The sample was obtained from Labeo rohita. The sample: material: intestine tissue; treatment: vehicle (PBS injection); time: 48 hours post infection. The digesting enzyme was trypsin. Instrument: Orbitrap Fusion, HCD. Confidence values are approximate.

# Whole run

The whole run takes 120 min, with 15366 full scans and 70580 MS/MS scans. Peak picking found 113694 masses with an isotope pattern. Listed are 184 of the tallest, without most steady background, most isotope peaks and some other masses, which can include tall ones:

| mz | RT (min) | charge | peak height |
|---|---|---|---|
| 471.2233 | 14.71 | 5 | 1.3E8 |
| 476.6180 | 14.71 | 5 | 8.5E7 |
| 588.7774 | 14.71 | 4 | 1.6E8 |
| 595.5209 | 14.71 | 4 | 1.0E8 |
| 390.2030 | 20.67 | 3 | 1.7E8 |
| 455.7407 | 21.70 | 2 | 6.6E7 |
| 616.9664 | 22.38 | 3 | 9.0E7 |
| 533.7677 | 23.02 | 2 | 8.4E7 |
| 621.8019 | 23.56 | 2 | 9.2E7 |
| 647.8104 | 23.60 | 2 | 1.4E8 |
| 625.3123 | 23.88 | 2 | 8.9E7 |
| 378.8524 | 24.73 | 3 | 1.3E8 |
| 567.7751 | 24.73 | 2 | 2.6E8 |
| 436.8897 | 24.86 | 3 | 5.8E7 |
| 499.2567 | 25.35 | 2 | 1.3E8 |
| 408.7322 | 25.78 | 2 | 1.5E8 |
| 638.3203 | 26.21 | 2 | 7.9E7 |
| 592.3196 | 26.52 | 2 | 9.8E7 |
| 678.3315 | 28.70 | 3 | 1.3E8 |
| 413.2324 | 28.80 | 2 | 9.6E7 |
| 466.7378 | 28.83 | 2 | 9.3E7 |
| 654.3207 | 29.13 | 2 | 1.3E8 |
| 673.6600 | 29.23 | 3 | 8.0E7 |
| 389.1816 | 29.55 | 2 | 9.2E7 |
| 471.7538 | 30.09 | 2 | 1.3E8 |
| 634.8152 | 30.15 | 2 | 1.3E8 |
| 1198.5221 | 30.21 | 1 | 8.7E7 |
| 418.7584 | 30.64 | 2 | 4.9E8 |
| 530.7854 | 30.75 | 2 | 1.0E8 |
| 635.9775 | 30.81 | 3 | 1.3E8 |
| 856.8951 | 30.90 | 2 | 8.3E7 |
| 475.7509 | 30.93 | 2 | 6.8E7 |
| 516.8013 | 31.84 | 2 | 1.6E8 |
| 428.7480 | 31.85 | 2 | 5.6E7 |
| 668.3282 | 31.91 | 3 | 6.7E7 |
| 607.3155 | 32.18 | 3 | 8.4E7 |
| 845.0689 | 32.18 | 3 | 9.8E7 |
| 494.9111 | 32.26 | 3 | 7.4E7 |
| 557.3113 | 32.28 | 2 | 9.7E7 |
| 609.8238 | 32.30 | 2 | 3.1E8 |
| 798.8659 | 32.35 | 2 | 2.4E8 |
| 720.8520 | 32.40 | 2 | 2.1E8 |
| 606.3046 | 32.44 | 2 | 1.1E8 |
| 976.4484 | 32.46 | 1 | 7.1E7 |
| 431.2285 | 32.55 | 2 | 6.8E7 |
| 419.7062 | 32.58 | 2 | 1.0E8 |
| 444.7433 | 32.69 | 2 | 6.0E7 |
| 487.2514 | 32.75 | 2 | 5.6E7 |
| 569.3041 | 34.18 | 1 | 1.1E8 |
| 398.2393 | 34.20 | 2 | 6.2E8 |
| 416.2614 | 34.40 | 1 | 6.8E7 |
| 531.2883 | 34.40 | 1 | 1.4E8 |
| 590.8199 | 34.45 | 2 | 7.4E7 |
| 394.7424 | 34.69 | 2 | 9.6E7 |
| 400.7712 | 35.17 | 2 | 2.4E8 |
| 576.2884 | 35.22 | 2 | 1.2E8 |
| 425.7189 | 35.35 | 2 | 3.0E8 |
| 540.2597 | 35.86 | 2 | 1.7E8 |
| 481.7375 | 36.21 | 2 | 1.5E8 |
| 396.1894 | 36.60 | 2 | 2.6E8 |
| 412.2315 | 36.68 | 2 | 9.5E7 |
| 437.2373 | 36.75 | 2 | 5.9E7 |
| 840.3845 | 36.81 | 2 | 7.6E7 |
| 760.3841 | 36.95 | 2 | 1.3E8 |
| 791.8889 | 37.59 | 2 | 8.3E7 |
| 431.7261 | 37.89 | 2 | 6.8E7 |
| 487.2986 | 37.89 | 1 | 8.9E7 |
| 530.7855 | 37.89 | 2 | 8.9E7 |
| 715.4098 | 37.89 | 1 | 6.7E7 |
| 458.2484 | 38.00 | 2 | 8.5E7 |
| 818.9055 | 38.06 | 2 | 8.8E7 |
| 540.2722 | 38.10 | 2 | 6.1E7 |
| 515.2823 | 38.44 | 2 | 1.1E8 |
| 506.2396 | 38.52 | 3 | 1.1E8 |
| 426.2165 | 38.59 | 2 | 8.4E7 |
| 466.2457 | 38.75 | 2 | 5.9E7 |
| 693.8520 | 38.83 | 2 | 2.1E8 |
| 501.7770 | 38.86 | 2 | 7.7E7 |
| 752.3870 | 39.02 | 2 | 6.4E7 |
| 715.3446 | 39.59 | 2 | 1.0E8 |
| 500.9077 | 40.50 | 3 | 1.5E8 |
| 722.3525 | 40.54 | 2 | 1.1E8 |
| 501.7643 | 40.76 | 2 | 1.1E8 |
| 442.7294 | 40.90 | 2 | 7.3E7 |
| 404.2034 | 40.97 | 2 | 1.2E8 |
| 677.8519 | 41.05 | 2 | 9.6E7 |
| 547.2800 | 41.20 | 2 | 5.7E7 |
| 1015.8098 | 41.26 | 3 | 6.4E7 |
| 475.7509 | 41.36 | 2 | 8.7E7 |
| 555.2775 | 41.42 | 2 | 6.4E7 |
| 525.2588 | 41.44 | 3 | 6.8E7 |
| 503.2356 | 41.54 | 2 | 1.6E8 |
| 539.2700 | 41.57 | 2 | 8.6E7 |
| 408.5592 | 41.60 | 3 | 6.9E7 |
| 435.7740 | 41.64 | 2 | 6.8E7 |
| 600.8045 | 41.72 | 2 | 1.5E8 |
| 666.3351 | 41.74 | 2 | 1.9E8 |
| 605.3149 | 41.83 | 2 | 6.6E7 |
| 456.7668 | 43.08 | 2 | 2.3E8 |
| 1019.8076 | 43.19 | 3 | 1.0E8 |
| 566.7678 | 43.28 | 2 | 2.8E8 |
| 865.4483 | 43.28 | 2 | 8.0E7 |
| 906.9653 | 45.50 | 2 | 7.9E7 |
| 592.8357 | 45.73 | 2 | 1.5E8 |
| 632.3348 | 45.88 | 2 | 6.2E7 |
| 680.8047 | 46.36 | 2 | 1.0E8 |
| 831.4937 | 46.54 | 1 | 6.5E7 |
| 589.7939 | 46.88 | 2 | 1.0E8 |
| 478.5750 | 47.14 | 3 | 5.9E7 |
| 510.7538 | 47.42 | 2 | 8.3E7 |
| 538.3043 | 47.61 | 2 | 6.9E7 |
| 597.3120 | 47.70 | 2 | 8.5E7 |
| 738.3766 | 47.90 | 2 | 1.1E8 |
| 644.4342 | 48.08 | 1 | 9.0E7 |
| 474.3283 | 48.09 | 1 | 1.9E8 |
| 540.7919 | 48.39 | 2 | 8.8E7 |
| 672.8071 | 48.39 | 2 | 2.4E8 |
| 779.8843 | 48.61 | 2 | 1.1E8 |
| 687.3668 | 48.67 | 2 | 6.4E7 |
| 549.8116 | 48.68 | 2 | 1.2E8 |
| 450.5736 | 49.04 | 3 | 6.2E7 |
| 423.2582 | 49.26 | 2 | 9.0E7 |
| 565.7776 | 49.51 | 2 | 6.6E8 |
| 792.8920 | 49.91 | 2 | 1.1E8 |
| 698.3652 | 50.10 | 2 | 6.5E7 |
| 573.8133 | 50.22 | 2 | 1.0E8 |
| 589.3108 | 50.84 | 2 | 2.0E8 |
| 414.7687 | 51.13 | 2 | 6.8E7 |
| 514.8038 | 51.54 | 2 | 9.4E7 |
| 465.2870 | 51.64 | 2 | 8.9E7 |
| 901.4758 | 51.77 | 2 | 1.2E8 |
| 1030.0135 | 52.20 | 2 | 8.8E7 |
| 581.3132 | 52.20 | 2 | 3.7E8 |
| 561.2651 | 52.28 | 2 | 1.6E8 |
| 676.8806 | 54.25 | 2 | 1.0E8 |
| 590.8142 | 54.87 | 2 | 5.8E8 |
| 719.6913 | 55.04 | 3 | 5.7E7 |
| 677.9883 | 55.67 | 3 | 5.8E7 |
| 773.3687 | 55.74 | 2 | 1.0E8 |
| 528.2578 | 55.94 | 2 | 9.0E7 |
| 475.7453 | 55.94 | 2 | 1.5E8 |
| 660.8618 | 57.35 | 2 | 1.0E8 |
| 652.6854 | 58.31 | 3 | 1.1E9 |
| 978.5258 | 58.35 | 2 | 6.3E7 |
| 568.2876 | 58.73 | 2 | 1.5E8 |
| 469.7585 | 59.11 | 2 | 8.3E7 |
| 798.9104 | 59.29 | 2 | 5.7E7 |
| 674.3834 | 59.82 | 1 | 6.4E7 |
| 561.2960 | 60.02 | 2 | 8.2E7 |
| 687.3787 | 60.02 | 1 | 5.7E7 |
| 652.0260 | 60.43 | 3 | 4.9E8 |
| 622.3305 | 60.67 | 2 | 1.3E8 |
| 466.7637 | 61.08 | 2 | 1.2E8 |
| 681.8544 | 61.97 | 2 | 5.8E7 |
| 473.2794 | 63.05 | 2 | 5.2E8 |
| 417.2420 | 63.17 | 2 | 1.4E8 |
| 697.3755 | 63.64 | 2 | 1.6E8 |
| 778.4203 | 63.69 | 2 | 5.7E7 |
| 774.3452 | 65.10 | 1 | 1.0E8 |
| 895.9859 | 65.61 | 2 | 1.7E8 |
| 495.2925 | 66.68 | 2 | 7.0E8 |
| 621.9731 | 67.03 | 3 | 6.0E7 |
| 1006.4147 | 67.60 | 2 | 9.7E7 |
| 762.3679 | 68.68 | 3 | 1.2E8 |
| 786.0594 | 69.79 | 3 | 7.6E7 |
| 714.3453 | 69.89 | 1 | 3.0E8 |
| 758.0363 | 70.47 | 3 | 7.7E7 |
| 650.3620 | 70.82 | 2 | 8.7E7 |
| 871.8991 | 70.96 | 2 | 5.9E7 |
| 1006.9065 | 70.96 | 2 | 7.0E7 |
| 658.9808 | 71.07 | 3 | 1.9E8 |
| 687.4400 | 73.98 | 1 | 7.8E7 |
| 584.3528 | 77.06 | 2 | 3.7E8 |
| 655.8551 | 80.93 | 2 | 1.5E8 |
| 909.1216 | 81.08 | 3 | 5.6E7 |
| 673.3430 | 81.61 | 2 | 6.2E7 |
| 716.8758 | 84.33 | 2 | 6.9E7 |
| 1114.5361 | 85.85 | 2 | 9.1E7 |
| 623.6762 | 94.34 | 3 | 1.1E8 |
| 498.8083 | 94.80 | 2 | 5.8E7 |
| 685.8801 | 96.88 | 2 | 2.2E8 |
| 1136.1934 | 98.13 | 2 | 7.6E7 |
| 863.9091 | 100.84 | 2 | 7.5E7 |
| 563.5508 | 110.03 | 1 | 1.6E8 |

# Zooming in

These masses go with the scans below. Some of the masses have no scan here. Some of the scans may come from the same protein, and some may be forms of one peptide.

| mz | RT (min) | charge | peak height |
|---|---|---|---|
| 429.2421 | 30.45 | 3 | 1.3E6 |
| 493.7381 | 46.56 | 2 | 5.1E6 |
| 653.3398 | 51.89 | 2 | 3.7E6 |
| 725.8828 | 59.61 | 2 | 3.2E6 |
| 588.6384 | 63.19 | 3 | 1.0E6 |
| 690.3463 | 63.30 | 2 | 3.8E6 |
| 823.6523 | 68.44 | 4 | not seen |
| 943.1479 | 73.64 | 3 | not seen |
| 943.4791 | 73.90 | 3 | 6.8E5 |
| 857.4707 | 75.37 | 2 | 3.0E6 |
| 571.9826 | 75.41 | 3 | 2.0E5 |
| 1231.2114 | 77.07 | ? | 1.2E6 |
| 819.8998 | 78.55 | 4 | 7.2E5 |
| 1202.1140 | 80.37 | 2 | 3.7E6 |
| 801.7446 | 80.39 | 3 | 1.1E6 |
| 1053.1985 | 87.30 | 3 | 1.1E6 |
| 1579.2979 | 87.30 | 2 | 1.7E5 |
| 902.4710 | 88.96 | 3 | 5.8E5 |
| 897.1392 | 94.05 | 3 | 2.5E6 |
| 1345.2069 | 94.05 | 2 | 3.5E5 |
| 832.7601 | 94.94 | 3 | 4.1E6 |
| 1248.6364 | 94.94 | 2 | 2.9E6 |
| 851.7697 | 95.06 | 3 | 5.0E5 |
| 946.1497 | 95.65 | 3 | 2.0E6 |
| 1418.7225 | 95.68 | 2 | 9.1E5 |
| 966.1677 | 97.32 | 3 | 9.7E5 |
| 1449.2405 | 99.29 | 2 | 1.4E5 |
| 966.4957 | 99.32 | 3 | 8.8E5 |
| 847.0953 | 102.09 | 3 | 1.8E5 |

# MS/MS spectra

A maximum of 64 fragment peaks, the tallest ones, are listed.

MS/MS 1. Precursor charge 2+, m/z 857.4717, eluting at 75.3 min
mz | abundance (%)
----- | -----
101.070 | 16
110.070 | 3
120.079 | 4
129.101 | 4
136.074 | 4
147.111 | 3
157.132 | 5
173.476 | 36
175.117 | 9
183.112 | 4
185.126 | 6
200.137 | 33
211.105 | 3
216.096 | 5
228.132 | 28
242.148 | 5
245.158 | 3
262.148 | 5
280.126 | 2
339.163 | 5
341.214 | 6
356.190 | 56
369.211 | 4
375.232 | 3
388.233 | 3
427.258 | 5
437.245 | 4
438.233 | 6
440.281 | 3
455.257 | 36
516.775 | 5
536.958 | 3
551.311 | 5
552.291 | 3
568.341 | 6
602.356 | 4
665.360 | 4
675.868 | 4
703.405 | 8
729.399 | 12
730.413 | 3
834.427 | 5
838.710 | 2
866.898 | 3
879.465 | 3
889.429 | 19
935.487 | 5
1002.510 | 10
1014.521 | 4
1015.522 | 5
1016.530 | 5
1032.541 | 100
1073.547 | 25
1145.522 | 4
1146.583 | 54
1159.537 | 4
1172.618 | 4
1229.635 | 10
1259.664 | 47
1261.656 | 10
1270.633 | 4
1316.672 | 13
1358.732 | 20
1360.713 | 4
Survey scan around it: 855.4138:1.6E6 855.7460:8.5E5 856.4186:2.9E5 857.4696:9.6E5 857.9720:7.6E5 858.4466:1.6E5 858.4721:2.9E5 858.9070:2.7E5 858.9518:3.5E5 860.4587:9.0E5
Identified fragments: 1032.541 = y9, 356.190 = b3, 1146.583 = y10, 1259.664 = y11, 455.257 = b4, 200.137 = a2, 228.132 = b2, 1358.732 = y12, 101.070 = imm(Q), 175.117 = y1, 703.405 = y6, 341.214 = internal LQV, 438.233 = b4-NH3, 568.341 = b5, 551.311 = b5-NH3, 1016.530 = y9-NH3 M+1, 242.148 = internal LQ, 339.163 = b3-NH3, 1015.522 = y9-NH3, 516.775 = y9++, 935.487 = y8, 1014.521 = y9-H2O, 437.245 = b4-H2O, 665.360 = b6-NH3, 602.356 = y5, 211.105 = b2-NH3
First choice: NLQVLNPTMTTLNVR
Match confidence: 99%
Source protein: Collagen alpha-1(XII) chain (ROHU_016329, A0A498NK49)
Apparently also in the isolation window: AISQSGVALC[Carbamidomethyl]PWAISR [z=2] - 185.126 = b2, 262.148 = y2, 375.232 = y3, 729.399 = y6, 889.429 = y7, 1002.510 = y8, 1073.547 = y9, 1172.618 = y10, 1229.635 = y11, 1316.672 = y12

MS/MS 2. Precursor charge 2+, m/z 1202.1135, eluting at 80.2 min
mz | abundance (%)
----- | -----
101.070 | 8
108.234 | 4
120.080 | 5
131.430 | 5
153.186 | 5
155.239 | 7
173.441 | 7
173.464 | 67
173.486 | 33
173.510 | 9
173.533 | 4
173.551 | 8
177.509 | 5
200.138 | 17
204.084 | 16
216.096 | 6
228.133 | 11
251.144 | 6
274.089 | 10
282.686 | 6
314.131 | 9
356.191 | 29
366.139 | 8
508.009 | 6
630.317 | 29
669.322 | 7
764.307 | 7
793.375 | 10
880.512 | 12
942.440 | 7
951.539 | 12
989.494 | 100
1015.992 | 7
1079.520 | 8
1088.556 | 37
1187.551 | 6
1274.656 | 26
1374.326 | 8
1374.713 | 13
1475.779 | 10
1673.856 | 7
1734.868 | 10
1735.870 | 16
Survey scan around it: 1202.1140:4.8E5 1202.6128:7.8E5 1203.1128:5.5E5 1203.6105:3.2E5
Identified fragments: 989.494 = y9, 1088.556 = y10, 630.317 = y6, 356.191 = b3, 1274.656 = y12, 200.138 = a2, 1735.870 = y16 M+1, 228.133 = b2, 793.375 = y7, 1734.868 = y16, 314.131 = internal PDT, 1079.520 = y20-H2O++, 101.070 = imm(Q), 1015.992 = y19-NH3++, 669.322 = b6
First choice: NLQPDTPYTVSVVPVYPATEGR
Match confidence: 90%
Source protein: Collagen alpha-1(XII) chain (ROHU_016329, A0A498NK49)

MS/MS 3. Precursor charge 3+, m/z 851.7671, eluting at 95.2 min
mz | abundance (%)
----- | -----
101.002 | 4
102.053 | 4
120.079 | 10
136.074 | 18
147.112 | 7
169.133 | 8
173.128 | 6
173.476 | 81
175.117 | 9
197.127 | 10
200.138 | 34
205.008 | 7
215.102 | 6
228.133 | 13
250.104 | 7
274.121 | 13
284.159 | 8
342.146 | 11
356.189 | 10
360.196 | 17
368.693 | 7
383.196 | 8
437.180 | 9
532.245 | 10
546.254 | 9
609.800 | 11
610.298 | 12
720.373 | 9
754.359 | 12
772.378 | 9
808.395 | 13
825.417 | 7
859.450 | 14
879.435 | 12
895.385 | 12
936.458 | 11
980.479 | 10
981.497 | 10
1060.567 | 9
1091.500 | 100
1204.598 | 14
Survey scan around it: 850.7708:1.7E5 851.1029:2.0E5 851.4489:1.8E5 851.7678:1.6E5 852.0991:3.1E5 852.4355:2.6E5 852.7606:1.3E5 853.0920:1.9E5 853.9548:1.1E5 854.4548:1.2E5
Identified fragments: 1091.500 = y10, 200.138 = a2, 136.074 = imm(Y), 360.196 = y3, 1204.598 = y11, 228.133 = b2, 754.359 = b7-H2O, 895.385 = y8, 356.189 = b3, 532.245 = y5, 197.127 = internal PV, 546.254 = y10++, 772.378 = b7, 175.117 = y1, 169.133 = internal PV-CO, 102.053 = imm(E)
First choice: [Carbamidomethyl]-GLQSDTLYTVTLIPVYAEGDGQR
Match confidence: 35%
Source protein: Collagen alpha-1(XII) chain (ROHU_016329, A0A498NK49), if the peptide is right

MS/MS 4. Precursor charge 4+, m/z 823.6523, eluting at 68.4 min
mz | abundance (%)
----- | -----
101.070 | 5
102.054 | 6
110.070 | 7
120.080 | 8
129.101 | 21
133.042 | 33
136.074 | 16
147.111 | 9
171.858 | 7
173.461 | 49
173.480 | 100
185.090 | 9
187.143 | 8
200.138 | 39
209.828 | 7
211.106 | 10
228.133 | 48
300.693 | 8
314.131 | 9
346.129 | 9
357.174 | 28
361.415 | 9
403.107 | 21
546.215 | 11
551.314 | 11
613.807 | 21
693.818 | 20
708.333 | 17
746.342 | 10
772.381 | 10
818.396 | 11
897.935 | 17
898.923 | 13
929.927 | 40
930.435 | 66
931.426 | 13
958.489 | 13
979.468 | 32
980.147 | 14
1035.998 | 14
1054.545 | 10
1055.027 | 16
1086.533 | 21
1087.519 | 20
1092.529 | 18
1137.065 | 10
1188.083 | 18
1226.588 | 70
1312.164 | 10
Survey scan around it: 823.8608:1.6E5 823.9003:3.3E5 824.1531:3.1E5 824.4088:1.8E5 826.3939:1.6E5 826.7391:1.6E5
Identified fragments: 930.435 = y16++ M+1, 228.133 = b2, 929.927 = y16++, 200.138 = a2, 979.468 = y17++, 357.174 = b3, 1086.533 = y10, 136.074 = imm(Y), 1035.998 = y18++, 211.106 = b2-NH3, 772.381 = y7, 314.131 = internal PDT, 110.070 = imm(H), 102.054 = imm(E)
First choice: NLEPDTSYTVTLVPVYHEM[Oxidation]EGKPLSENGR
Match confidence: 90%
Source protein: Collagen alpha-1(XII) chain (ROHU_016329, A0A498NK49)

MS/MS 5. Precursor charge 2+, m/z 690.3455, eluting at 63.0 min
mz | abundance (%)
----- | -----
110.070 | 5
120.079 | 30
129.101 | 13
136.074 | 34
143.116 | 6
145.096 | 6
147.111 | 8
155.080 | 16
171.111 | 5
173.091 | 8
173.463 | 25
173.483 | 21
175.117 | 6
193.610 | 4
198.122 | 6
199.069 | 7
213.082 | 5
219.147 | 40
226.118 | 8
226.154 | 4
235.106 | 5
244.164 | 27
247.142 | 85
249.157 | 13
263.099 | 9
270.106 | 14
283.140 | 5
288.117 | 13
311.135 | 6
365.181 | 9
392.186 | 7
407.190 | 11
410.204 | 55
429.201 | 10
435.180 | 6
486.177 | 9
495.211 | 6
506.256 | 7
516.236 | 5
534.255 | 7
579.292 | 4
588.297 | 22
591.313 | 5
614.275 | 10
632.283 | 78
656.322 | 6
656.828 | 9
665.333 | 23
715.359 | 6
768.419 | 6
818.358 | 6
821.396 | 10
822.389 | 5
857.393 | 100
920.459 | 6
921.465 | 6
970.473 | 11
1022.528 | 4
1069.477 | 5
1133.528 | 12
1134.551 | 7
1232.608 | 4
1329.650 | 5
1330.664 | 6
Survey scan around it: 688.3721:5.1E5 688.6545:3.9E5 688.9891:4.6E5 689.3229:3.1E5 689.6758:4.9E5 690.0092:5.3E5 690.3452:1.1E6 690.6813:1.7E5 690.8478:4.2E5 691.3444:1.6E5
Identified fragments: 857.393 = y8, 247.142 = b2, 632.283 = y6, 410.204 = b3, 219.147 = a2, 136.074 = imm(Y), 120.079 = imm(F), 155.080 = internal PG, 270.106 = internal PGD, 129.101 = y1-H2O, 1133.528 = y10, 970.473 = y9, 614.275 = y6-H2O, 429.201 = y8++, 486.177 = internal PGDSE, 147.111 = y1, 226.118 = internal PQ, 198.122 = internal PQ-CO, 311.135 = internal FY, 283.140 = internal QPG
First choice: VFYIPQPGDSEK
Match confidence: 90%
Source protein: Collagen alpha-1(XII) chain (ROHU_016329, A0A498NK49)

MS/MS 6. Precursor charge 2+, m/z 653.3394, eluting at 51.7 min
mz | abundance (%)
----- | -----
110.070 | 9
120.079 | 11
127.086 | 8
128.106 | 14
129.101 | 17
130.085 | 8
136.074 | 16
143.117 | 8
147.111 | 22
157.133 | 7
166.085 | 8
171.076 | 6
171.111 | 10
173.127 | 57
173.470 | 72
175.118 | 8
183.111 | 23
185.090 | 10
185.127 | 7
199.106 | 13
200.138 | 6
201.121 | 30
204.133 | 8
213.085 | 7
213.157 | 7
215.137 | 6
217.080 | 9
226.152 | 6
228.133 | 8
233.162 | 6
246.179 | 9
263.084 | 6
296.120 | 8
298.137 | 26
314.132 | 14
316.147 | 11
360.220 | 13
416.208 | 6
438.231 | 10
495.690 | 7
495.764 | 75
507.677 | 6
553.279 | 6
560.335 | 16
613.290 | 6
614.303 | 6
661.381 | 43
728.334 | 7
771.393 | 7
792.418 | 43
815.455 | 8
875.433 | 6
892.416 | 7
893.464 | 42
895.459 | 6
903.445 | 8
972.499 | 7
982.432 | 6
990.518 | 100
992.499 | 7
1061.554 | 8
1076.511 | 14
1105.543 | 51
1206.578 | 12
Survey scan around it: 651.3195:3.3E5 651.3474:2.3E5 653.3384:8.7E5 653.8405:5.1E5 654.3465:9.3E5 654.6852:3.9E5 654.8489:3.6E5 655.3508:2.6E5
Identified fragments: 990.518 = y9, 495.764 = y9++, 173.127 = a2, 1105.543 = y10, 792.418 = y7, 661.381 = y6, 893.464 = y8, 201.121 = b2, 298.137 = b3-H2O, 183.111 = b2-H2O, 147.111 = y1, 129.101 = y1-H2O, 560.335 = y5, 314.132 = internal TDP, 360.220 = y3, 199.106 = internal PT, 316.147 = b3, 171.111 = internal PT-CO, 438.231 = y8-H2O++, 185.090 = internal DP-CO, 217.080 = internal TD, 246.179 = y2, 130.085 = y1-NH3, 228.133 = internal LN, 296.120 = internal TDP-H2O, 972.499 = y9-H2O, 213.085 = internal DP, 416.208 = internal TSLN, 553.279 = y10++, 200.138 = internal LN-CO
First choice: VTDPTMTSLNVK
Match confidence: 99%
Source protein: Collagen alpha-1(XII) chain (ROHU_016329, A0A498NK49)

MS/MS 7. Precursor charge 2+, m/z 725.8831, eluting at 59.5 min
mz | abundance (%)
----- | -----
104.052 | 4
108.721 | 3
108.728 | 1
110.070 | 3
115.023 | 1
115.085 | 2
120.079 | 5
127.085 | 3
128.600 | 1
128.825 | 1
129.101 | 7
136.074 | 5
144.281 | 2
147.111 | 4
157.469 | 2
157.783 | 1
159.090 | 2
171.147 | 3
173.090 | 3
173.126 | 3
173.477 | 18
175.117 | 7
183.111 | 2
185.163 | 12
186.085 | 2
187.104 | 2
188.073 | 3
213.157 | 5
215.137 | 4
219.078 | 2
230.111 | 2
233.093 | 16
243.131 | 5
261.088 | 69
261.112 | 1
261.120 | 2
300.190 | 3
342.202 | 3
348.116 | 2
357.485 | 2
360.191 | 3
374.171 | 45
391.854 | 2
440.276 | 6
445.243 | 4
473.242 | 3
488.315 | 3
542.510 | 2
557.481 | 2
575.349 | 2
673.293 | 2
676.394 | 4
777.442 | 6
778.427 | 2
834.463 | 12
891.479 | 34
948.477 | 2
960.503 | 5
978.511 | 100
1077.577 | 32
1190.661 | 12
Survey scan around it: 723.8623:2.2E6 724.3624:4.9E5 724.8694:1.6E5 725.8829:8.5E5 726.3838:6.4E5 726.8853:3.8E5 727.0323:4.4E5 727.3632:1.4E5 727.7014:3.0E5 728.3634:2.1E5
Identified fragments: 978.511 = y10, 261.088 = b2, 374.171 = b3, 891.479 = y9, 1077.577 = y11, 233.093 = a2, 1190.661 = y12, 185.163 = internal LV-CO, 834.463 = y8, 175.117 = y1, 777.442 = y7, 213.157 = internal LV, 960.503 = y10-H2O, 243.131 = internal EL, 445.243 = a4, 215.137 = internal EL-CO, 676.394 = y6, 104.052 = imm(M), 300.190 = internal LVS, 473.242 = b4, 488.315 = y4, 342.202 = internal ELV, 575.349 = y5, 187.104 = internal VS
First choice: MELVSGGTTSTVLR
Match confidence: 99%
Source protein: Collagen alpha-1(XII) chain (ROHU_016329, A0A498NK49)

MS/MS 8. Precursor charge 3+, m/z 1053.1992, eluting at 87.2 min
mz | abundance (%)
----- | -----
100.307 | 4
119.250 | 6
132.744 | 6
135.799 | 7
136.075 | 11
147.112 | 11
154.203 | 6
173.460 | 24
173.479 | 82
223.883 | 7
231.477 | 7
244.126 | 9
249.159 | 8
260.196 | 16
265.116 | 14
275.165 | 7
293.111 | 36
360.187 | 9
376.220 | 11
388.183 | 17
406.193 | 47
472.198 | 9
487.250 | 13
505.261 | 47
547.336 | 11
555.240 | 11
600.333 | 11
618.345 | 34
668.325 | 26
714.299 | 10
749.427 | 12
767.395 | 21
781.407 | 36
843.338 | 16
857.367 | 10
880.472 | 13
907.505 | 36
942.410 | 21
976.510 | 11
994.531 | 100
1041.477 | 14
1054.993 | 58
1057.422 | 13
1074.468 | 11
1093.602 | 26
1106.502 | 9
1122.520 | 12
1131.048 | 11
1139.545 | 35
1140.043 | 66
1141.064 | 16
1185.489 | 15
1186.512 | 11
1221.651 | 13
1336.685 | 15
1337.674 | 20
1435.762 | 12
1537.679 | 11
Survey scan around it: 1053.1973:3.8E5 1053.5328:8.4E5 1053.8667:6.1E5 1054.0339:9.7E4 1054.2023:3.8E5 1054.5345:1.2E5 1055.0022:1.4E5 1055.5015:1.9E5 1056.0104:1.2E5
Identified fragments: 994.531 = y10, 1140.043 = y22++ M+1, 505.261 = b4, 406.193 = b3, 293.111 = b2, 781.407 = b6, 907.505 = y9, 1139.545 = y22++, 618.345 = b5, 1093.602 = y11, 388.183 = b3-H2O, 260.196 = y2, 1336.685 = y13, 265.116 = a2, 487.250 = b4-H2O, 880.472 = b7, 1221.651 = y12, 1435.762 = y14, 749.427 = y7, 547.336 = y5, 376.220 = internal YIV, 600.333 = b5-H2O, 147.112 = y1, 136.075 = imm(Y), 244.126 = internal VSG, 472.198 = internal QEVD, 360.187 = internal YVP
First choice: EYIVIYVPTGSENQEVDQVSGTTTSTVLK
Match confidence: 99%
Source protein: Collagen alpha-1(XII) chain (ROHU_016329, A0A498NK49)

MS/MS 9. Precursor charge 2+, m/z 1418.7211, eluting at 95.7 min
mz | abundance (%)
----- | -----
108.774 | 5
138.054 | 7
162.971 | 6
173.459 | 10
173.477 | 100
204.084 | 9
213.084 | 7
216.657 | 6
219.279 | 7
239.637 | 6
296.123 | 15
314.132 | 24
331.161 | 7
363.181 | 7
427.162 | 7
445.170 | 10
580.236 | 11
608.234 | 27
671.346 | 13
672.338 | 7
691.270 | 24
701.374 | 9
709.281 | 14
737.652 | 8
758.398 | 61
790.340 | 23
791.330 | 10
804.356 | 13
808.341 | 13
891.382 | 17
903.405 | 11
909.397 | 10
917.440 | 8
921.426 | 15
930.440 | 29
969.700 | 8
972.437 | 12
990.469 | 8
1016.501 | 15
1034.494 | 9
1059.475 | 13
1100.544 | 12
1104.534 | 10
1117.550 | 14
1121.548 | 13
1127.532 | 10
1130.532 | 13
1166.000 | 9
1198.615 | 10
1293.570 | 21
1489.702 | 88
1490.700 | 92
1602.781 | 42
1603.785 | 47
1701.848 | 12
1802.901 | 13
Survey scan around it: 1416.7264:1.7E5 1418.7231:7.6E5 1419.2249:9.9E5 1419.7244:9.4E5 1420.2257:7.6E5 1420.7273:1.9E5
Identified fragments: 1490.700 = y14 M+1, 1489.702 = y14, 758.398 = y7, 1603.785 = y15 M+1, 1602.781 = y15, 930.440 = y9, 608.234 = internal PDTMY, 314.132 = internal PDT, 1293.570 = y12, 296.123 = internal PDT-H2O, 1016.501 = b9-H2O, 709.281 = internal PDTMYT, 1117.550 = b10-H2O, 671.346 = b6, 1802.901 = y17, 1130.532 = y11, 1059.475 = y10, 1701.848 = y16, 445.170 = internal PDTM, 1034.494 = b9, 701.374 = y6, 917.440 = b8-H2O, 363.181 = y3
First choice: LLPDTMYTVTVLPVYAEGDGPQLSEK
Match confidence: 90%
Source protein: Collagen alpha-1(XII) chain (ROHU_016329, A0A498NK49)

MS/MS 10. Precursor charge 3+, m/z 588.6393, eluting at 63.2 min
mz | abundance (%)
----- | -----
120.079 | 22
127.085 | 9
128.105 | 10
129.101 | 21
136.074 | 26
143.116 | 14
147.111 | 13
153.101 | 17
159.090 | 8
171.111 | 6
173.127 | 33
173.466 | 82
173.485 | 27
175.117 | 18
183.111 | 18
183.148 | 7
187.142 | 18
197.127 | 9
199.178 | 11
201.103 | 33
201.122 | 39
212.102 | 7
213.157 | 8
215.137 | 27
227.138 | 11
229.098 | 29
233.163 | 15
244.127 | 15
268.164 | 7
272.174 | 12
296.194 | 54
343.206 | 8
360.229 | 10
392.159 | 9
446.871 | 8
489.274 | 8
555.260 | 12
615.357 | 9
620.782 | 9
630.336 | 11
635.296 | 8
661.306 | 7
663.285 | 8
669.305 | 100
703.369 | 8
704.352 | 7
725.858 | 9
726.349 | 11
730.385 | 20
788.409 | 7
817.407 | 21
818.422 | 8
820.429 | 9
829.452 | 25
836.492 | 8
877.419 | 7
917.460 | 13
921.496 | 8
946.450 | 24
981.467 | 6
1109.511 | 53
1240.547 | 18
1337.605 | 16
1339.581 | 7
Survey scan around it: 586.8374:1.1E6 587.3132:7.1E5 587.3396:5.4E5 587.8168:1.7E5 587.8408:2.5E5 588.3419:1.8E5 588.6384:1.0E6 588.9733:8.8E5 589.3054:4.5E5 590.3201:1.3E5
Identified fragments: 669.305 = y11++, 296.194 = b3-H2O, 1109.511 = y9, 201.122 = b2, 173.127 = a2, 201.103 = internal PM-CO, 229.098 = internal PM, 215.137 = internal TL, 136.074 = imm(Y), 946.450 = y8, 817.407 = y7, 175.117 = y1, 183.111 = b2-H2O, 1240.547 = y10, 187.142 = internal TL-CO, 1337.605 = y11, 555.260 = y9++, 360.229 = y3, 620.782 = y10++, 197.127 = internal TL-H2O, 392.159 = internal PMY, 343.206 = y3-NH3, 703.369 = y6, 489.274 = y4
First choice: VTLLPMYENDVEGKR
Match confidence: 99%
Source protein: Collagen alpha-1(XII) chain (ROHU_016329, A0A498NK49)

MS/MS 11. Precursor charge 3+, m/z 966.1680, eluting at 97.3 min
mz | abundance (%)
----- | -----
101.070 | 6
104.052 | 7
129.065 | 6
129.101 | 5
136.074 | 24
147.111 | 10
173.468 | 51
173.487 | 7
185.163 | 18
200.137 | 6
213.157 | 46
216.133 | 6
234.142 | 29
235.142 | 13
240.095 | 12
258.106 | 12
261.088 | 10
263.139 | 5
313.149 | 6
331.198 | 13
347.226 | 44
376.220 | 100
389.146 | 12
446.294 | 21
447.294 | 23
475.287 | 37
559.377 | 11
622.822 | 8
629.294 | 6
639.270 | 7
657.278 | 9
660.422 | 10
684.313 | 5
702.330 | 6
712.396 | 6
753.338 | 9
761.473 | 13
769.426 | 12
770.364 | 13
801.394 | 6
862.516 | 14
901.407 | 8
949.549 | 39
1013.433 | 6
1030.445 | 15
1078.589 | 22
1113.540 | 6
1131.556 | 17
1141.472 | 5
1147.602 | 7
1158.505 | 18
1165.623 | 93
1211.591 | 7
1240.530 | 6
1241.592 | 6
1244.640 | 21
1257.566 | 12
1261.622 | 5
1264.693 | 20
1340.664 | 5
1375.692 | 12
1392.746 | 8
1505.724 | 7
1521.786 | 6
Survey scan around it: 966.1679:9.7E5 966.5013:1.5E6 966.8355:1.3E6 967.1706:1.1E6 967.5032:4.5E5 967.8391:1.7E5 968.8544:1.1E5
Identified fragments: 376.220 = b3, 1165.623 = y11, 213.157 = b2, 347.226 = y3, 949.549 = y9, 475.287 = b4, 234.142 = y2, 136.074 = imm(Y), 447.294 = a4, 1078.589 = y10, 1244.640 = b12, 446.294 = y4, 1264.693 = y12, 185.163 = a2, 1131.556 = b11, 862.516 = y8, 235.142 = internal YV-CO, 761.473 = y7, 258.106 = internal EQ, 1375.692 = b13, 240.095 = internal EQ-H2O, 389.146 = internal MEQ, 559.377 = y5, 660.422 = y6, 147.111 = y1, 261.088 = internal ME, 1392.746 = y13, 1211.591 = y23++, 104.052 = imm(M), 1147.602 = y11-H2O, 313.149 = internal PTN, 1521.786 = y14, 216.133 = y2-H2O, 101.070 = imm(Q), 1113.540 = b11-H2O, 129.101 = y1-H2O, 263.139 = internal YV
First choice: VLYVPTNGGTELMEQVSESTTTLVLSK
Match confidence: 99%
Source protein: Collagen alpha-1(XII) chain (ROHU_016329, A0A498NK49)

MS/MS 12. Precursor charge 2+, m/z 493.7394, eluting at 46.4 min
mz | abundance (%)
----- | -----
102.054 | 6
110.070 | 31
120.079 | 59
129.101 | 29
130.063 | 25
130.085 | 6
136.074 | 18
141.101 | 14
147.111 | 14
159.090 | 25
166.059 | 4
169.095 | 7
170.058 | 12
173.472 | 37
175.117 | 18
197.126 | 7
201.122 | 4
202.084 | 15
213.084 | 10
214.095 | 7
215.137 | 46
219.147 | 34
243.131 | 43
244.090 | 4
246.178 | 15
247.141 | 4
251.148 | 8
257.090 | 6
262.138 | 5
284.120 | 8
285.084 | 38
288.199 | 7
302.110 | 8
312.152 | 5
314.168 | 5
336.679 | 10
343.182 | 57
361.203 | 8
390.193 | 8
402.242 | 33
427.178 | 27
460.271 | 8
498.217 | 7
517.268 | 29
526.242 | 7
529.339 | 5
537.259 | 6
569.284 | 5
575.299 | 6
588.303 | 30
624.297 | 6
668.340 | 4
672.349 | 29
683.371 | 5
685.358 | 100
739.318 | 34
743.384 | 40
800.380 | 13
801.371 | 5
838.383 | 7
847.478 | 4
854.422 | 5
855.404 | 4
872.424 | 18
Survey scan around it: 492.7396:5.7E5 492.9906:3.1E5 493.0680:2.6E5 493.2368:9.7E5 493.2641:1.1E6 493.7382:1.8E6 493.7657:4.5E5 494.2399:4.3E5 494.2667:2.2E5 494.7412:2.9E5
Identified fragments: 685.358 = y7, 343.182 = y7++, 402.242 = y4, 588.303 = y6, 517.268 = y5, 159.090 = imm(W), 175.117 = y1, 800.380 = y8, 302.110 = b2, 284.120 = internal DPA, 244.090 = internal ADG
First choice: WDPADGAVR
Match confidence: 99%
Source protein: Collagen alpha-1(XII) chain (ROHU_016329, A0A498NK49)
Apparently also in the isolation window: IEAPDVDVK [z=2] - 147.111 = y1, 243.131 = b2, 246.178 = y2, 314.168 = b3, 361.203 = y3, 460.271 = y4, 526.242 = b5, 575.299 = y5, 672.349 = y6, 743.384 = y7, 872.424 = y8

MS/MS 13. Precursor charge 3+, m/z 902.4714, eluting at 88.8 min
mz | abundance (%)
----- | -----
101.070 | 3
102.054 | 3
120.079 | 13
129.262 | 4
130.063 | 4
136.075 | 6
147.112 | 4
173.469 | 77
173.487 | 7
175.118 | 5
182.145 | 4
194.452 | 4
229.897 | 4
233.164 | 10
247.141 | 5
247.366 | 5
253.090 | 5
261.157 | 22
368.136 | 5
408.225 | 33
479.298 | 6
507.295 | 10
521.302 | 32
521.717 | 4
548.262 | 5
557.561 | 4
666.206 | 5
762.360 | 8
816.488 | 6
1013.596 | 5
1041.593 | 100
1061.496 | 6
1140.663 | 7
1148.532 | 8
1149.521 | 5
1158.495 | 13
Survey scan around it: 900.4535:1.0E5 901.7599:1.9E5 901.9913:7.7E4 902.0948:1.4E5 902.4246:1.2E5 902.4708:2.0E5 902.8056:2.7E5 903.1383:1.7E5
Identified fragments: 1041.593 = y10, 408.225 = b3, 521.302 = y10++, 261.157 = b2, 120.079 = imm(F), 507.295 = b4, 233.164 = a2, 1140.663 = y11, 816.488 = y7, 479.298 = a4, 247.141 = internal FV, 175.118 = y1, 102.054 = imm(E), 101.070 = imm(Q)
First choice: IFFVPAAGGTEAM[Oxidation]EQVPGAQTSIVLR
Match confidence: 90%
Source protein: Collagen alpha-1(XII) chain (ROHU_016329, A0A498NK49)

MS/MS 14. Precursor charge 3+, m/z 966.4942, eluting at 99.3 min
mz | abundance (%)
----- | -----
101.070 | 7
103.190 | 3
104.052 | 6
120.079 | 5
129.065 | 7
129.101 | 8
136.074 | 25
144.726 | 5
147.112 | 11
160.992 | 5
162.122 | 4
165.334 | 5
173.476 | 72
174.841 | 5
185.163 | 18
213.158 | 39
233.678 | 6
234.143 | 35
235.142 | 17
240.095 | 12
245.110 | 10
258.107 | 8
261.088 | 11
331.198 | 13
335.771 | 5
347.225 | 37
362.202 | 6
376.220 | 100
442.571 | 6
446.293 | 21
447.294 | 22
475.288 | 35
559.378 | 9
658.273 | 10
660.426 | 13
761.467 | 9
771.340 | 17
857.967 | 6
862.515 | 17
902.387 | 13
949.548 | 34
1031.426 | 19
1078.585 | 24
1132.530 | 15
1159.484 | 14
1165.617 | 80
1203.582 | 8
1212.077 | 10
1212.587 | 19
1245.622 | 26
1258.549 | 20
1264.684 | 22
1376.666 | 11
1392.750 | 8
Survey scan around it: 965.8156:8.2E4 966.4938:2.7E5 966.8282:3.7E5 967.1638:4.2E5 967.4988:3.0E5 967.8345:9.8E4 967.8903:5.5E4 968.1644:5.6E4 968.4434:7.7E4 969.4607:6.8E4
Compared with scan 11, this peptide measures about 0.98 Da heavier. Shared peaks include that scan's y6, y7, y8, y9, y10, y11, y12 and y13. Shifted by that mass, divided by the ion's charge: scan 11's b11 to 1132.530, b12 to 1245.622, b13 to 1376.666, y23++ to 1212.077.
Identified fragments: 376.220 = b3, 1165.617 = y11, 213.158 = b2, 347.225 = y3, 475.288 = b4, 234.143 = y2, 949.548 = y9, 1245.622 = b12, 136.074 = imm(Y), 1078.585 = y10, 1264.684 = y12, 447.294 = a4, 446.293 = y4, 1212.587 = y23++ M+1, 185.163 = a2, 862.515 = y8, 1132.530 = b11, 660.426 = y6, 240.095 = internal EQ-H2O, 147.112 = y1, 1376.666 = b13, 261.088 = internal ME, 1212.077 = y23++, 761.467 = y7, 559.378 = y5, 1203.582 = y23-NH3++, 129.101 = y1-H2O, 258.107 = internal EQ, 1392.750 = y13, 101.070 = imm(Q), 104.052 = imm(M)
First choice: VLYVPTN[Deamidated]GGTELMEQVSESTTTLVLSK
Match confidence: 90%
Source protein: Collagen alpha-1(XII) chain (ROHU_016329, A0A498NK49)

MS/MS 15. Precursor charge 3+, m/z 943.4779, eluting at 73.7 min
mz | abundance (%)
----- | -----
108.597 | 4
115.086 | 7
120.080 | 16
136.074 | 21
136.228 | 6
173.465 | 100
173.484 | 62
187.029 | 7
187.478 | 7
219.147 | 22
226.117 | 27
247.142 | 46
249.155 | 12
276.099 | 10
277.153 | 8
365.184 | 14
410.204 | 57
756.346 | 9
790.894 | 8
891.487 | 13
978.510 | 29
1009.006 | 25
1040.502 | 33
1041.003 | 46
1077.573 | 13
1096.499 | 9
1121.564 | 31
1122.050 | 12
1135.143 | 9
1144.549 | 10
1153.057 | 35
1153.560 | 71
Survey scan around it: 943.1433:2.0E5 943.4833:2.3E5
Identified fragments: 1153.560 = y22++ M+1, 410.204 = b3, 1041.003 = y20++ M+1, 247.142 = b2, 1153.057 = y22++, 1040.502 = y20++, 978.510 = y10, 219.147 = a2, 136.074 = imm(Y), 120.080 = imm(F), 891.487 = y9, 1077.573 = y11, 1144.549 = y22-NH3++
First choice: VFYIPQP[Oxidation]GDSEKMELVSGGTTSTVLR selected as M+1
Match confidence: 75%
Could also be: VFYIPQPGDSEKM[Oxidation]ELVSGGTTSTVLR selected as M+1 - 15%
Source protein: Collagen alpha-1(XII) chain (ROHU_016329, A0A498NK49)

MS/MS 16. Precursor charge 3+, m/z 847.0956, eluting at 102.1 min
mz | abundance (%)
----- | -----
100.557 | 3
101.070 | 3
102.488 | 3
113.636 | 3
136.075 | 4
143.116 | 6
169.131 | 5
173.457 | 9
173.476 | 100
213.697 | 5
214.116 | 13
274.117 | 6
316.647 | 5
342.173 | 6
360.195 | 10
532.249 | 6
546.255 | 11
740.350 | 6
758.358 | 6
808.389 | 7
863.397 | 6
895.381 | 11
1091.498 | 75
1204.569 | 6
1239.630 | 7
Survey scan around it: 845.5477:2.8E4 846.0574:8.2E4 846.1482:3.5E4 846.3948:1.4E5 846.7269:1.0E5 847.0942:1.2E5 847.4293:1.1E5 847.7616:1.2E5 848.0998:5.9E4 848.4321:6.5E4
Identified fragments: 1091.498 = y10, 214.116 = b2, 546.255 = y10++, 895.381 = y8, 360.195 = y3, 1204.569 = b11-H2O, 740.350 = b7-H2O, 758.358 = b7, 342.173 = b3, 136.075 = imm(Y), 101.070 = imm(Q)
First choice: [Carbamyl]-GLQSDTLYTVTLIPVYAEGDGQR
Match confidence: 40%
Source protein: Collagen alpha-1(XII) chain (ROHU_016329, A0A498NK49), if the peptide is right

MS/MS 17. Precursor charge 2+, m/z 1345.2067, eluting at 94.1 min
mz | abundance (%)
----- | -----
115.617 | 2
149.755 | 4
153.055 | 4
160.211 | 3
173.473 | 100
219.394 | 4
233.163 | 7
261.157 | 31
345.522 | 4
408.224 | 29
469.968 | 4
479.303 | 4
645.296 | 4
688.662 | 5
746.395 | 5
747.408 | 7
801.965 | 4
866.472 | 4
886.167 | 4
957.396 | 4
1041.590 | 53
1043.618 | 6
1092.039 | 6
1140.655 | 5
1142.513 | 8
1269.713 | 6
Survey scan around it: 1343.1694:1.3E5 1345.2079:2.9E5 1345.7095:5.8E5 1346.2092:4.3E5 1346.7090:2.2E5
Compared with scan 13, the neutral mass is about 15.99 Da lighter. Shared peaks include that scan's b2, b3, y10 and y11.
Identified fragments: 1041.590 = y10, 261.157 = b2, 408.224 = b3, 233.163 = a2, 1092.039 = y22++, 1140.655 = y11
First choice: IFFVPAAGGTEAMEQVPGAQTSIVLR
Match confidence: 60%
Source protein: Collagen alpha-1(XII) chain (ROHU_016329, A0A498NK49), if the peptide is right

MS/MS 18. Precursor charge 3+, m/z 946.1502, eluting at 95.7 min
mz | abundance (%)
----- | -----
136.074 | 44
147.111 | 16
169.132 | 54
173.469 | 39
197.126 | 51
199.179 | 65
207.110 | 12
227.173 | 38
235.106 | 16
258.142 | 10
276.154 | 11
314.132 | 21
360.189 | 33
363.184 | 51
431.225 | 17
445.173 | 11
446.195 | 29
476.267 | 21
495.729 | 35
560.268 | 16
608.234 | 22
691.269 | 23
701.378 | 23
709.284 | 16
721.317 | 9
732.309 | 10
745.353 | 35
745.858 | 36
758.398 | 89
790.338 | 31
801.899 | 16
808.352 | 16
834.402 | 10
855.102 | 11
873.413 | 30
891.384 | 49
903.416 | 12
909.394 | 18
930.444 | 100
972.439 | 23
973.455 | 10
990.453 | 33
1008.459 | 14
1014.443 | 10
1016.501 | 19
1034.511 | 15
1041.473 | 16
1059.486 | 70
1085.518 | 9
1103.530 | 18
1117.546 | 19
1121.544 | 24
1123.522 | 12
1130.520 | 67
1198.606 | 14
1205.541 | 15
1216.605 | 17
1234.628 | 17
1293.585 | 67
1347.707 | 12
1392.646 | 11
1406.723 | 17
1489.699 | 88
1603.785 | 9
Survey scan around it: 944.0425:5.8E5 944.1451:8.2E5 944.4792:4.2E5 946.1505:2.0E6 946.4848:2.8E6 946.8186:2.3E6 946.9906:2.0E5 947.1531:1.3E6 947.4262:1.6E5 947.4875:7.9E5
The same neutral mass as scan 9, at another charge and at about the same time. Recurring here: scan 9's y3, y6, y7, y9, y10, y11, y12 and y14.
Identified fragments: 930.444 = y9, 758.398 = y7, 1489.699 = y14, 1059.486 = y10, 1130.520 = y11, 1293.585 = y12, 199.179 = a2, 169.132 = internal PV-CO, 197.126 = internal PV, 363.184 = y3, 136.074 = imm(Y), 227.173 = b2, 745.858 = y14++ M+1, 745.353 = y14++, 360.189 = internal PVY, 873.413 = y8, 701.378 = y6, 608.234 = internal PDTMY, 314.132 = internal PDT, 476.267 = y4, 1117.546 = b10-H2O, 1016.501 = b9-H2O, 431.225 = internal PVYA, 1216.605 = b11-H2O, 1234.628 = b11, 147.111 = y1, 560.268 = internal PVYAE, 1041.473 = y10-H2O, 709.284 = internal PDTMYT, 235.106 = internal YA, 801.899 = y15++, 1034.511 = b9, 207.110 = internal YA-CO, 1347.707 = b12, 445.173 = internal PDTM, 1392.646 = y13, 276.154 = y2, 258.142 = y2-H2O, 834.402 = b7
First choice: LLPDTMYTVTVLPVYAEGDGPQLSEK
Match confidence: 99%
Source protein: Collagen alpha-1(XII) chain (ROHU_016329, A0A498NK49)

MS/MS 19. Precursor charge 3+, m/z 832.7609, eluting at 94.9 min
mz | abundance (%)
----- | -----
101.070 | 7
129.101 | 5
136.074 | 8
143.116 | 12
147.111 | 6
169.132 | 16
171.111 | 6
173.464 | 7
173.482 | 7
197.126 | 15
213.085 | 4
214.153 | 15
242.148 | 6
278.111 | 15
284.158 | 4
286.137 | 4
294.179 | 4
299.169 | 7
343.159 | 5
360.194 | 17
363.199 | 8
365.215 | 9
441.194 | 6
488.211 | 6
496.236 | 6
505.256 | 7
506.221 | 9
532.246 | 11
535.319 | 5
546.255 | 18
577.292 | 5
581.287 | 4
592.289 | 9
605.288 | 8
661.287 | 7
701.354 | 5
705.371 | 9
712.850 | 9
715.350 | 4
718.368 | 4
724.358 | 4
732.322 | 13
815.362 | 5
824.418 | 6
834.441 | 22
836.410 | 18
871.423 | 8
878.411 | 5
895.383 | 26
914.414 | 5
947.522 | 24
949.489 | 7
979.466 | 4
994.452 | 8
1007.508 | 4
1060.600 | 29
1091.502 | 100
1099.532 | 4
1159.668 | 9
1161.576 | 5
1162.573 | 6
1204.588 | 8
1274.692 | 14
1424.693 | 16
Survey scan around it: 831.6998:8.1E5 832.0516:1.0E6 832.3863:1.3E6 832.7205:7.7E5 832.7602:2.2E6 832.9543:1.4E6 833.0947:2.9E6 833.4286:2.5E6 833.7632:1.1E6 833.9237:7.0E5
Identified fragments: 1091.502 = y10, 895.383 = y8, 546.255 = y10++, 360.194 = y3, 169.132 = internal PV-CO, 214.153 = internal LQ-CO, 197.126 = internal PV, 732.322 = y7, 143.116 = a2, 532.246 = y5, 136.074 = imm(Y), 1204.588 = y11, 994.452 = y9, 661.287 = y6, 101.070 = imm(Q), 299.169 = b3, 171.111 = b2, 242.148 = internal LQ, 1162.573 = b11-H2O M+1, 878.411 = b8, 1161.576 = b11-H2O, 701.354 = y13-NH3++, 715.350 = b7, 979.466 = b9
First choice: GLQSDTLYTVTLIPVYAEGDGQR
Match confidence: 99%
Source protein: Collagen alpha-1(XII) chain (ROHU_016329, A0A498NK49)
Apparently also in the isolation window: AEGSDVANAVLDGADC[Carbamidomethyl]IMLSGETAK [z=3] - 147.111 = y1, 505.256 = y5, 592.289 = y6, 705.371 = y7, 836.410 = y8, 914.414 = b10, 949.489 = y9

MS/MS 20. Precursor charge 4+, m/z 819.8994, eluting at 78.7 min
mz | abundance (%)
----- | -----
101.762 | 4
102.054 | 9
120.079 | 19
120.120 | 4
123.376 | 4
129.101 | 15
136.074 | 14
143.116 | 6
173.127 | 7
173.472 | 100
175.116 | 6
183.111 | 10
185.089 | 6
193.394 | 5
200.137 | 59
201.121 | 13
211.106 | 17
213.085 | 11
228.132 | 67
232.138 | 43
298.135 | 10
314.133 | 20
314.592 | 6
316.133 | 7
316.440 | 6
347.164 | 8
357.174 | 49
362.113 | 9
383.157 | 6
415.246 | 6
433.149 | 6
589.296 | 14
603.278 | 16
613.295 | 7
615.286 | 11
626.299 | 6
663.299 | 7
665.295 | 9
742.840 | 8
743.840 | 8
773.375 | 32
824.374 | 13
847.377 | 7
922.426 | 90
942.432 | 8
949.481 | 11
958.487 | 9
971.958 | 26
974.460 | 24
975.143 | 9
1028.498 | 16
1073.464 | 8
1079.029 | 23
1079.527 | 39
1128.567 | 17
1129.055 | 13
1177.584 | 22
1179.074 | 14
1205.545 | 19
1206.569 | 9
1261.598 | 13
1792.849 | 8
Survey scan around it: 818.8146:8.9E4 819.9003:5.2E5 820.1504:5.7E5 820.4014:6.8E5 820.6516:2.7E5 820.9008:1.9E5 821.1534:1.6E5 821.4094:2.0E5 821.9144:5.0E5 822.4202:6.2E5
Relative to scan 4, the neutral mass is about 15.01 Da lighter. Recurring here: that scan's b2 and b3. Moved by the same mass, divided by the ion's charge: scan 4's y16++ to 922.426, y17++ to 971.958, y18++ to 1028.498.
Identified fragments: 922.426 = y16++, 228.132 = b2, 200.137 = a2, 357.174 = b3, 232.138 = y2, 1079.527 = y19++ M+1, 773.375 = y7, 971.958 = y17++, 1079.029 = y19++, 314.133 = internal PDT, 1128.567 = y20++, 211.106 = b2-NH3, 1028.498 = y18++, 1179.074 = y21++, 136.074 = imm(Y), 824.374 = y14++, 201.121 = internal TV, 615.286 = y16+++, 213.085 = internal PD, 183.111 = internal TV-H2O, 958.487 = y9, 102.054 = imm(E), 665.295 = y12-H2O++, 347.164 = y3, 742.840 = y13++, 173.127 = internal TV-CO, 185.089 = internal PD-CO, 175.116 = y1
First choice: NLEPDTSYTVTLVPVYHEMEGKPLSEN[Deamidated]GR
Match confidence: 99%
Source protein: Collagen alpha-1(XII) chain (ROHU_016329, A0A498NK49)

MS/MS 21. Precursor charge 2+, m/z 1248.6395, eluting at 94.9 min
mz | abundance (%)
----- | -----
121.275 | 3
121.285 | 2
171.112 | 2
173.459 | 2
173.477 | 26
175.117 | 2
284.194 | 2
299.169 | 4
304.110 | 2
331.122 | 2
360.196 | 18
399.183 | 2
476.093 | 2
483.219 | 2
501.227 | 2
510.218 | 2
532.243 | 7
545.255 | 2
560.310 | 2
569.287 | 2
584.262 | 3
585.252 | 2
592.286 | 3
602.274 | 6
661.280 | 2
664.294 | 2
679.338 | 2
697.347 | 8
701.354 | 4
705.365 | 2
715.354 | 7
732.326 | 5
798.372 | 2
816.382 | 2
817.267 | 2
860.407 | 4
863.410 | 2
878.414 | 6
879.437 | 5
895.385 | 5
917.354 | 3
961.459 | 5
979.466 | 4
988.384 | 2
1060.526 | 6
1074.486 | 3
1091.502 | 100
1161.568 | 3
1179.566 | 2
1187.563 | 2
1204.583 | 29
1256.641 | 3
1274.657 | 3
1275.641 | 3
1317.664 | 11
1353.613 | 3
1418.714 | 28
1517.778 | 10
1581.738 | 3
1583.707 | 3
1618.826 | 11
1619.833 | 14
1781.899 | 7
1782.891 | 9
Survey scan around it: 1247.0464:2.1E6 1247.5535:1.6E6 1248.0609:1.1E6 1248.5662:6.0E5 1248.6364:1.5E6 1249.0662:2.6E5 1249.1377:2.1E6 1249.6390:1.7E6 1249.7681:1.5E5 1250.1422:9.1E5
The same neutral mass as scan 19, at another charge and at about the same time. Recurring here: that scan's b9, y3, y5, y6, y7, y8, y10 and y11.
Identified fragments: 1091.502 = y10, 1204.583 = y11, 1418.714 = y13, 360.196 = y3, 1619.833 = y15 M+1, 1618.826 = y15, 1317.664 = y12, 1517.778 = y14, 1782.891 = y16 M+1, 697.347 = b7-H2O, 532.243 = y5, 715.354 = b7, 1781.899 = y16, 602.274 = b6, 878.414 = b8, 1060.526 = b10-H2O, 732.326 = y7, 961.459 = b9-H2O, 895.385 = y8, 860.407 = b8-H2O, 701.354 = y13-NH3++, 979.466 = b9, 299.169 = b3, 1161.568 = b11-H2O, 1074.486 = y10-NH3, 584.262 = b6-H2O, 1275.641 = b12-NH3, 1274.657 = b12-H2O, 483.219 = b5-H2O, 331.122 = internal QSD, 661.280 = y6, 175.117 = y1, 501.227 = b5, 1179.566 = b11, 1187.563 = y11-NH3, 171.112 = b2, 585.252 = b6-NH3, 304.110 = internal SDT
First choice: GLQSDTLYTVTLIPVYAEGDGQR
Match confidence: 99%
Source protein: Collagen alpha-1(XII) chain (ROHU_016329, A0A498NK49)

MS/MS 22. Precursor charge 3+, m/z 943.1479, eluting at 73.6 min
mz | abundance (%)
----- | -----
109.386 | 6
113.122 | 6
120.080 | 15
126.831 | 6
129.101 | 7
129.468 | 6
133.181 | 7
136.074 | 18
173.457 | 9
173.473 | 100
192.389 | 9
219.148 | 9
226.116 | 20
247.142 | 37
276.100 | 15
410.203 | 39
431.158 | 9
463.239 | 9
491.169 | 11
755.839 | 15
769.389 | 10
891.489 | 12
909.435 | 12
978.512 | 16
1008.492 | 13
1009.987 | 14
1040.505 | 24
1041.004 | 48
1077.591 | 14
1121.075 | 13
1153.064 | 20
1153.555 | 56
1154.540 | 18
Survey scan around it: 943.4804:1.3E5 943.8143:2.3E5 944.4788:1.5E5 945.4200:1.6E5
Compared with scan 7, this peptide measures about 1376.67 Da heavier. Recurring here: scan 7's y9, y10 and y11.
Identified fragments: 1041.004 = y20++ M+1, 410.203 = b3, 247.142 = b2, 1040.505 = y20++, 1153.064 = y22++, 136.074 = imm(Y), 978.512 = y10, 120.080 = imm(F), 1077.591 = y11, 891.489 = y9, 219.148 = a2
First choice: VFYIPQPGDSEKM[Oxidation]ELVSGGTTSTVLR
Match confidence: 90%
Source protein: Collagen alpha-1(XII) chain (ROHU_016329, A0A498NK49)

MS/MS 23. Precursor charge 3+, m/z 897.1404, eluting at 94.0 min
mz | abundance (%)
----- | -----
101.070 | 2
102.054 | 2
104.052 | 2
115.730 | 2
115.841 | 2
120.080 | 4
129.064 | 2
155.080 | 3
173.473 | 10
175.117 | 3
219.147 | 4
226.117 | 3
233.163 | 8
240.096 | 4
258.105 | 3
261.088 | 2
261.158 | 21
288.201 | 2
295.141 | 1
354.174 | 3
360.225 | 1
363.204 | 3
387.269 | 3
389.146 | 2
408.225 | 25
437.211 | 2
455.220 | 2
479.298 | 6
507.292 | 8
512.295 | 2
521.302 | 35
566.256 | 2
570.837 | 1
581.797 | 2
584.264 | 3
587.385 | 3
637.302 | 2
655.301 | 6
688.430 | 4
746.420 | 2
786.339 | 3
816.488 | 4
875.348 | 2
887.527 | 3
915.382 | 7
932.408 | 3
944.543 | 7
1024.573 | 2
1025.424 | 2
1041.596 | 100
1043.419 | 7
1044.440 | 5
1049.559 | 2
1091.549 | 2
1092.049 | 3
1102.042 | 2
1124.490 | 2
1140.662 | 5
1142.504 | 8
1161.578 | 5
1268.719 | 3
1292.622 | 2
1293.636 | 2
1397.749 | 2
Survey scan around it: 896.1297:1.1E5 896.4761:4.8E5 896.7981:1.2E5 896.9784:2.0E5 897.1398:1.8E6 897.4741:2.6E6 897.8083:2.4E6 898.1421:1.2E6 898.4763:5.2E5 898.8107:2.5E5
Compared with scan 13, this peptide measures about 15.99 Da lighter. Recurring here: that scan's b2, b3, b4, y1, y7, y10, y10++ and y11.
Identified fragments: 1041.596 = y10, 521.302 = y10++, 408.225 = b3, 261.158 = b2, 507.292 = b4, 233.163 = a2, 944.543 = y9, 479.298 = a4, 1161.578 = b12, 1140.662 = y11, 816.488 = y7, 688.430 = y6, 120.080 = imm(F), 240.096 = internal EQ-H2O, 387.269 = y3, 887.527 = y8, 354.174 = internal PGAQ, 226.117 = internal PGA, 175.117 = y1, 587.385 = y5, 258.105 = internal EQ, 1092.049 = y22++, 155.080 = internal PG, 1268.719 = y12, 1293.636 = b13 M+1, 389.146 = internal MEQ, 104.052 = imm(M), 512.295 = y10-H2O++, 1292.622 = b13, 746.420 = b7, 101.070 = imm(Q), 261.088 = internal ME, 1024.573 = y10-NH3, 129.064 = internal AG, 102.054 = imm(E), 455.220 = internal PGAQT, 288.201 = y2, 570.837 = y11++, 295.141 = internal FF
First choice: IFFVPAAGGTEAMEQVPGAQTSIVLR
Match confidence: 99%
Source protein: Collagen alpha-1(XII) chain (ROHU_016329, A0A498NK49)

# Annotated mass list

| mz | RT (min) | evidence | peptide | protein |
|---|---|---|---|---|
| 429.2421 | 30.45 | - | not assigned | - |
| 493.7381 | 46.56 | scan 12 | WDPADGAVR | Collagen alpha-1(XII) chain (A0A498NK49) |
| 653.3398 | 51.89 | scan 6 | VTDPTMTSLNVK | Collagen alpha-1(XII) chain (A0A498NK49) |
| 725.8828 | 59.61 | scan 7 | MELVSGGTTSTVLR | Collagen alpha-1(XII) chain (A0A498NK49) |
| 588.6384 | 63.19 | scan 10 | VTLLPMYENDVEGKR | Collagen alpha-1(XII) chain (A0A498NK49) |
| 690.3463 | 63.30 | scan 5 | VFYIPQPGDSEK | Collagen alpha-1(XII) chain (A0A498NK49) |
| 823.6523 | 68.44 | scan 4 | NLEPDTSYTVTLVPVYHEM[Oxidation]EGKPLSENGR | Collagen alpha-1(XII) chain (A0A498NK49) |
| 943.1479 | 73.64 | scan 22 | VFYIPQPGDSEKM[Oxidation]ELVSGGTTSTVLR | Collagen alpha-1(XII) chain (A0A498NK49) |
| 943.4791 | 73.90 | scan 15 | VFYIPQP[Oxidation]GDSEKMELVSGGTTSTVLR selected as M+1 (site uncertain) | Collagen alpha-1(XII) chain (A0A498NK49) |
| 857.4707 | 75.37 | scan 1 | NLQVLNPTMTTLNVR | Collagen alpha-1(XII) chain (A0A498NK49) |
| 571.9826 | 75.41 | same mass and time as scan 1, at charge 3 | NLQVLNPTMTTLNVR | Collagen alpha-1(XII) chain (A0A498NK49) |
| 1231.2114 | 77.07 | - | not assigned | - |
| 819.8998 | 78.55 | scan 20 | NLEPDTSYTVTLVPVYHEMEGKPLSEN[Deamidated]GR | Collagen alpha-1(XII) chain (A0A498NK49) |
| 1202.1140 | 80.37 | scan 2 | NLQPDTPYTVSVVPVYPATEGR | Collagen alpha-1(XII) chain (A0A498NK49) |
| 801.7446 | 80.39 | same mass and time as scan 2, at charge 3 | NLQPDTPYTVSVVPVYPATEGR | Collagen alpha-1(XII) chain (A0A498NK49) |
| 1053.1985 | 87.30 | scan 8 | EYIVIYVPTGSENQEVDQVSGTTTSTVLK | Collagen alpha-1(XII) chain (A0A498NK49) |
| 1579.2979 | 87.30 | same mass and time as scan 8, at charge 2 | EYIVIYVPTGSENQEVDQVSGTTTSTVLK | Collagen alpha-1(XII) chain (A0A498NK49) |
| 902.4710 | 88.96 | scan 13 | IFFVPAAGGTEAM[Oxidation]EQVPGAQTSIVLR | Collagen alpha-1(XII) chain (A0A498NK49) |
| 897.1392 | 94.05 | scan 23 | IFFVPAAGGTEAMEQVPGAQTSIVLR | Collagen alpha-1(XII) chain (A0A498NK49) |
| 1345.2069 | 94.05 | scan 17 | IFFVPAAGGTEAMEQVPGAQTSIVLR (uncertain) | Collagen alpha-1(XII) chain (A0A498NK49), if the peptide is right |
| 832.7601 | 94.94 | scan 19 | GLQSDTLYTVTLIPVYAEGDGQR | Collagen alpha-1(XII) chain (A0A498NK49) |
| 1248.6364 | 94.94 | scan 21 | GLQSDTLYTVTLIPVYAEGDGQR | Collagen alpha-1(XII) chain (A0A498NK49) |
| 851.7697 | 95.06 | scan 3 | [Carbamidomethyl]-GLQSDTLYTVTLIPVYAEGDGQR (only a guess) | Collagen alpha-1(XII) chain (A0A498NK49), if the peptide is right |
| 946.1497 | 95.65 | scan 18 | LLPDTMYTVTVLPVYAEGDGPQLSEK | Collagen alpha-1(XII) chain (A0A498NK49) |
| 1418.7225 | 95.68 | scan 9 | LLPDTMYTVTVLPVYAEGDGPQLSEK | Collagen alpha-1(XII) chain (A0A498NK49) |
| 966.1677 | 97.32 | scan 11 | VLYVPTNGGTELMEQVSESTTTLVLSK | Collagen alpha-1(XII) chain (A0A498NK49) |
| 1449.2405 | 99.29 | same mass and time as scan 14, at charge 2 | VLYVPTN[Deamidated]GGTELMEQVSESTTTLVLSK | Collagen alpha-1(XII) chain (A0A498NK49) |
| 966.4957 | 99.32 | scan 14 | VLYVPTN[Deamidated]GGTELMEQVSESTTTLVLSK | Collagen alpha-1(XII) chain (A0A498NK49) |
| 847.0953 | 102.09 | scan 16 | [Carbamyl]-GLQSDTLYTVTLIPVYAEGDGQR (only a guess) | Collagen alpha-1(XII) chain (A0A498NK49), if the peptide is right |

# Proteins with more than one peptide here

- Scans 1, 2, 4, 5, 6, 7, 8, 9, 10, 11, 12, 13, 14, 15, 18, 19, 20, 21, 22 and 23: 14 peptides of Collagen alpha-1(XII) chain (ROHU_016329, A0A498NK49). These scans cover residues 2862-2876, 2915-2937, 2955-2975, 2979-3026, 3069-3121, 3156-3213, 3249-3274 and 3284-3298 of its 4626 residues. Scans 3, 16 and 17 may belong here too.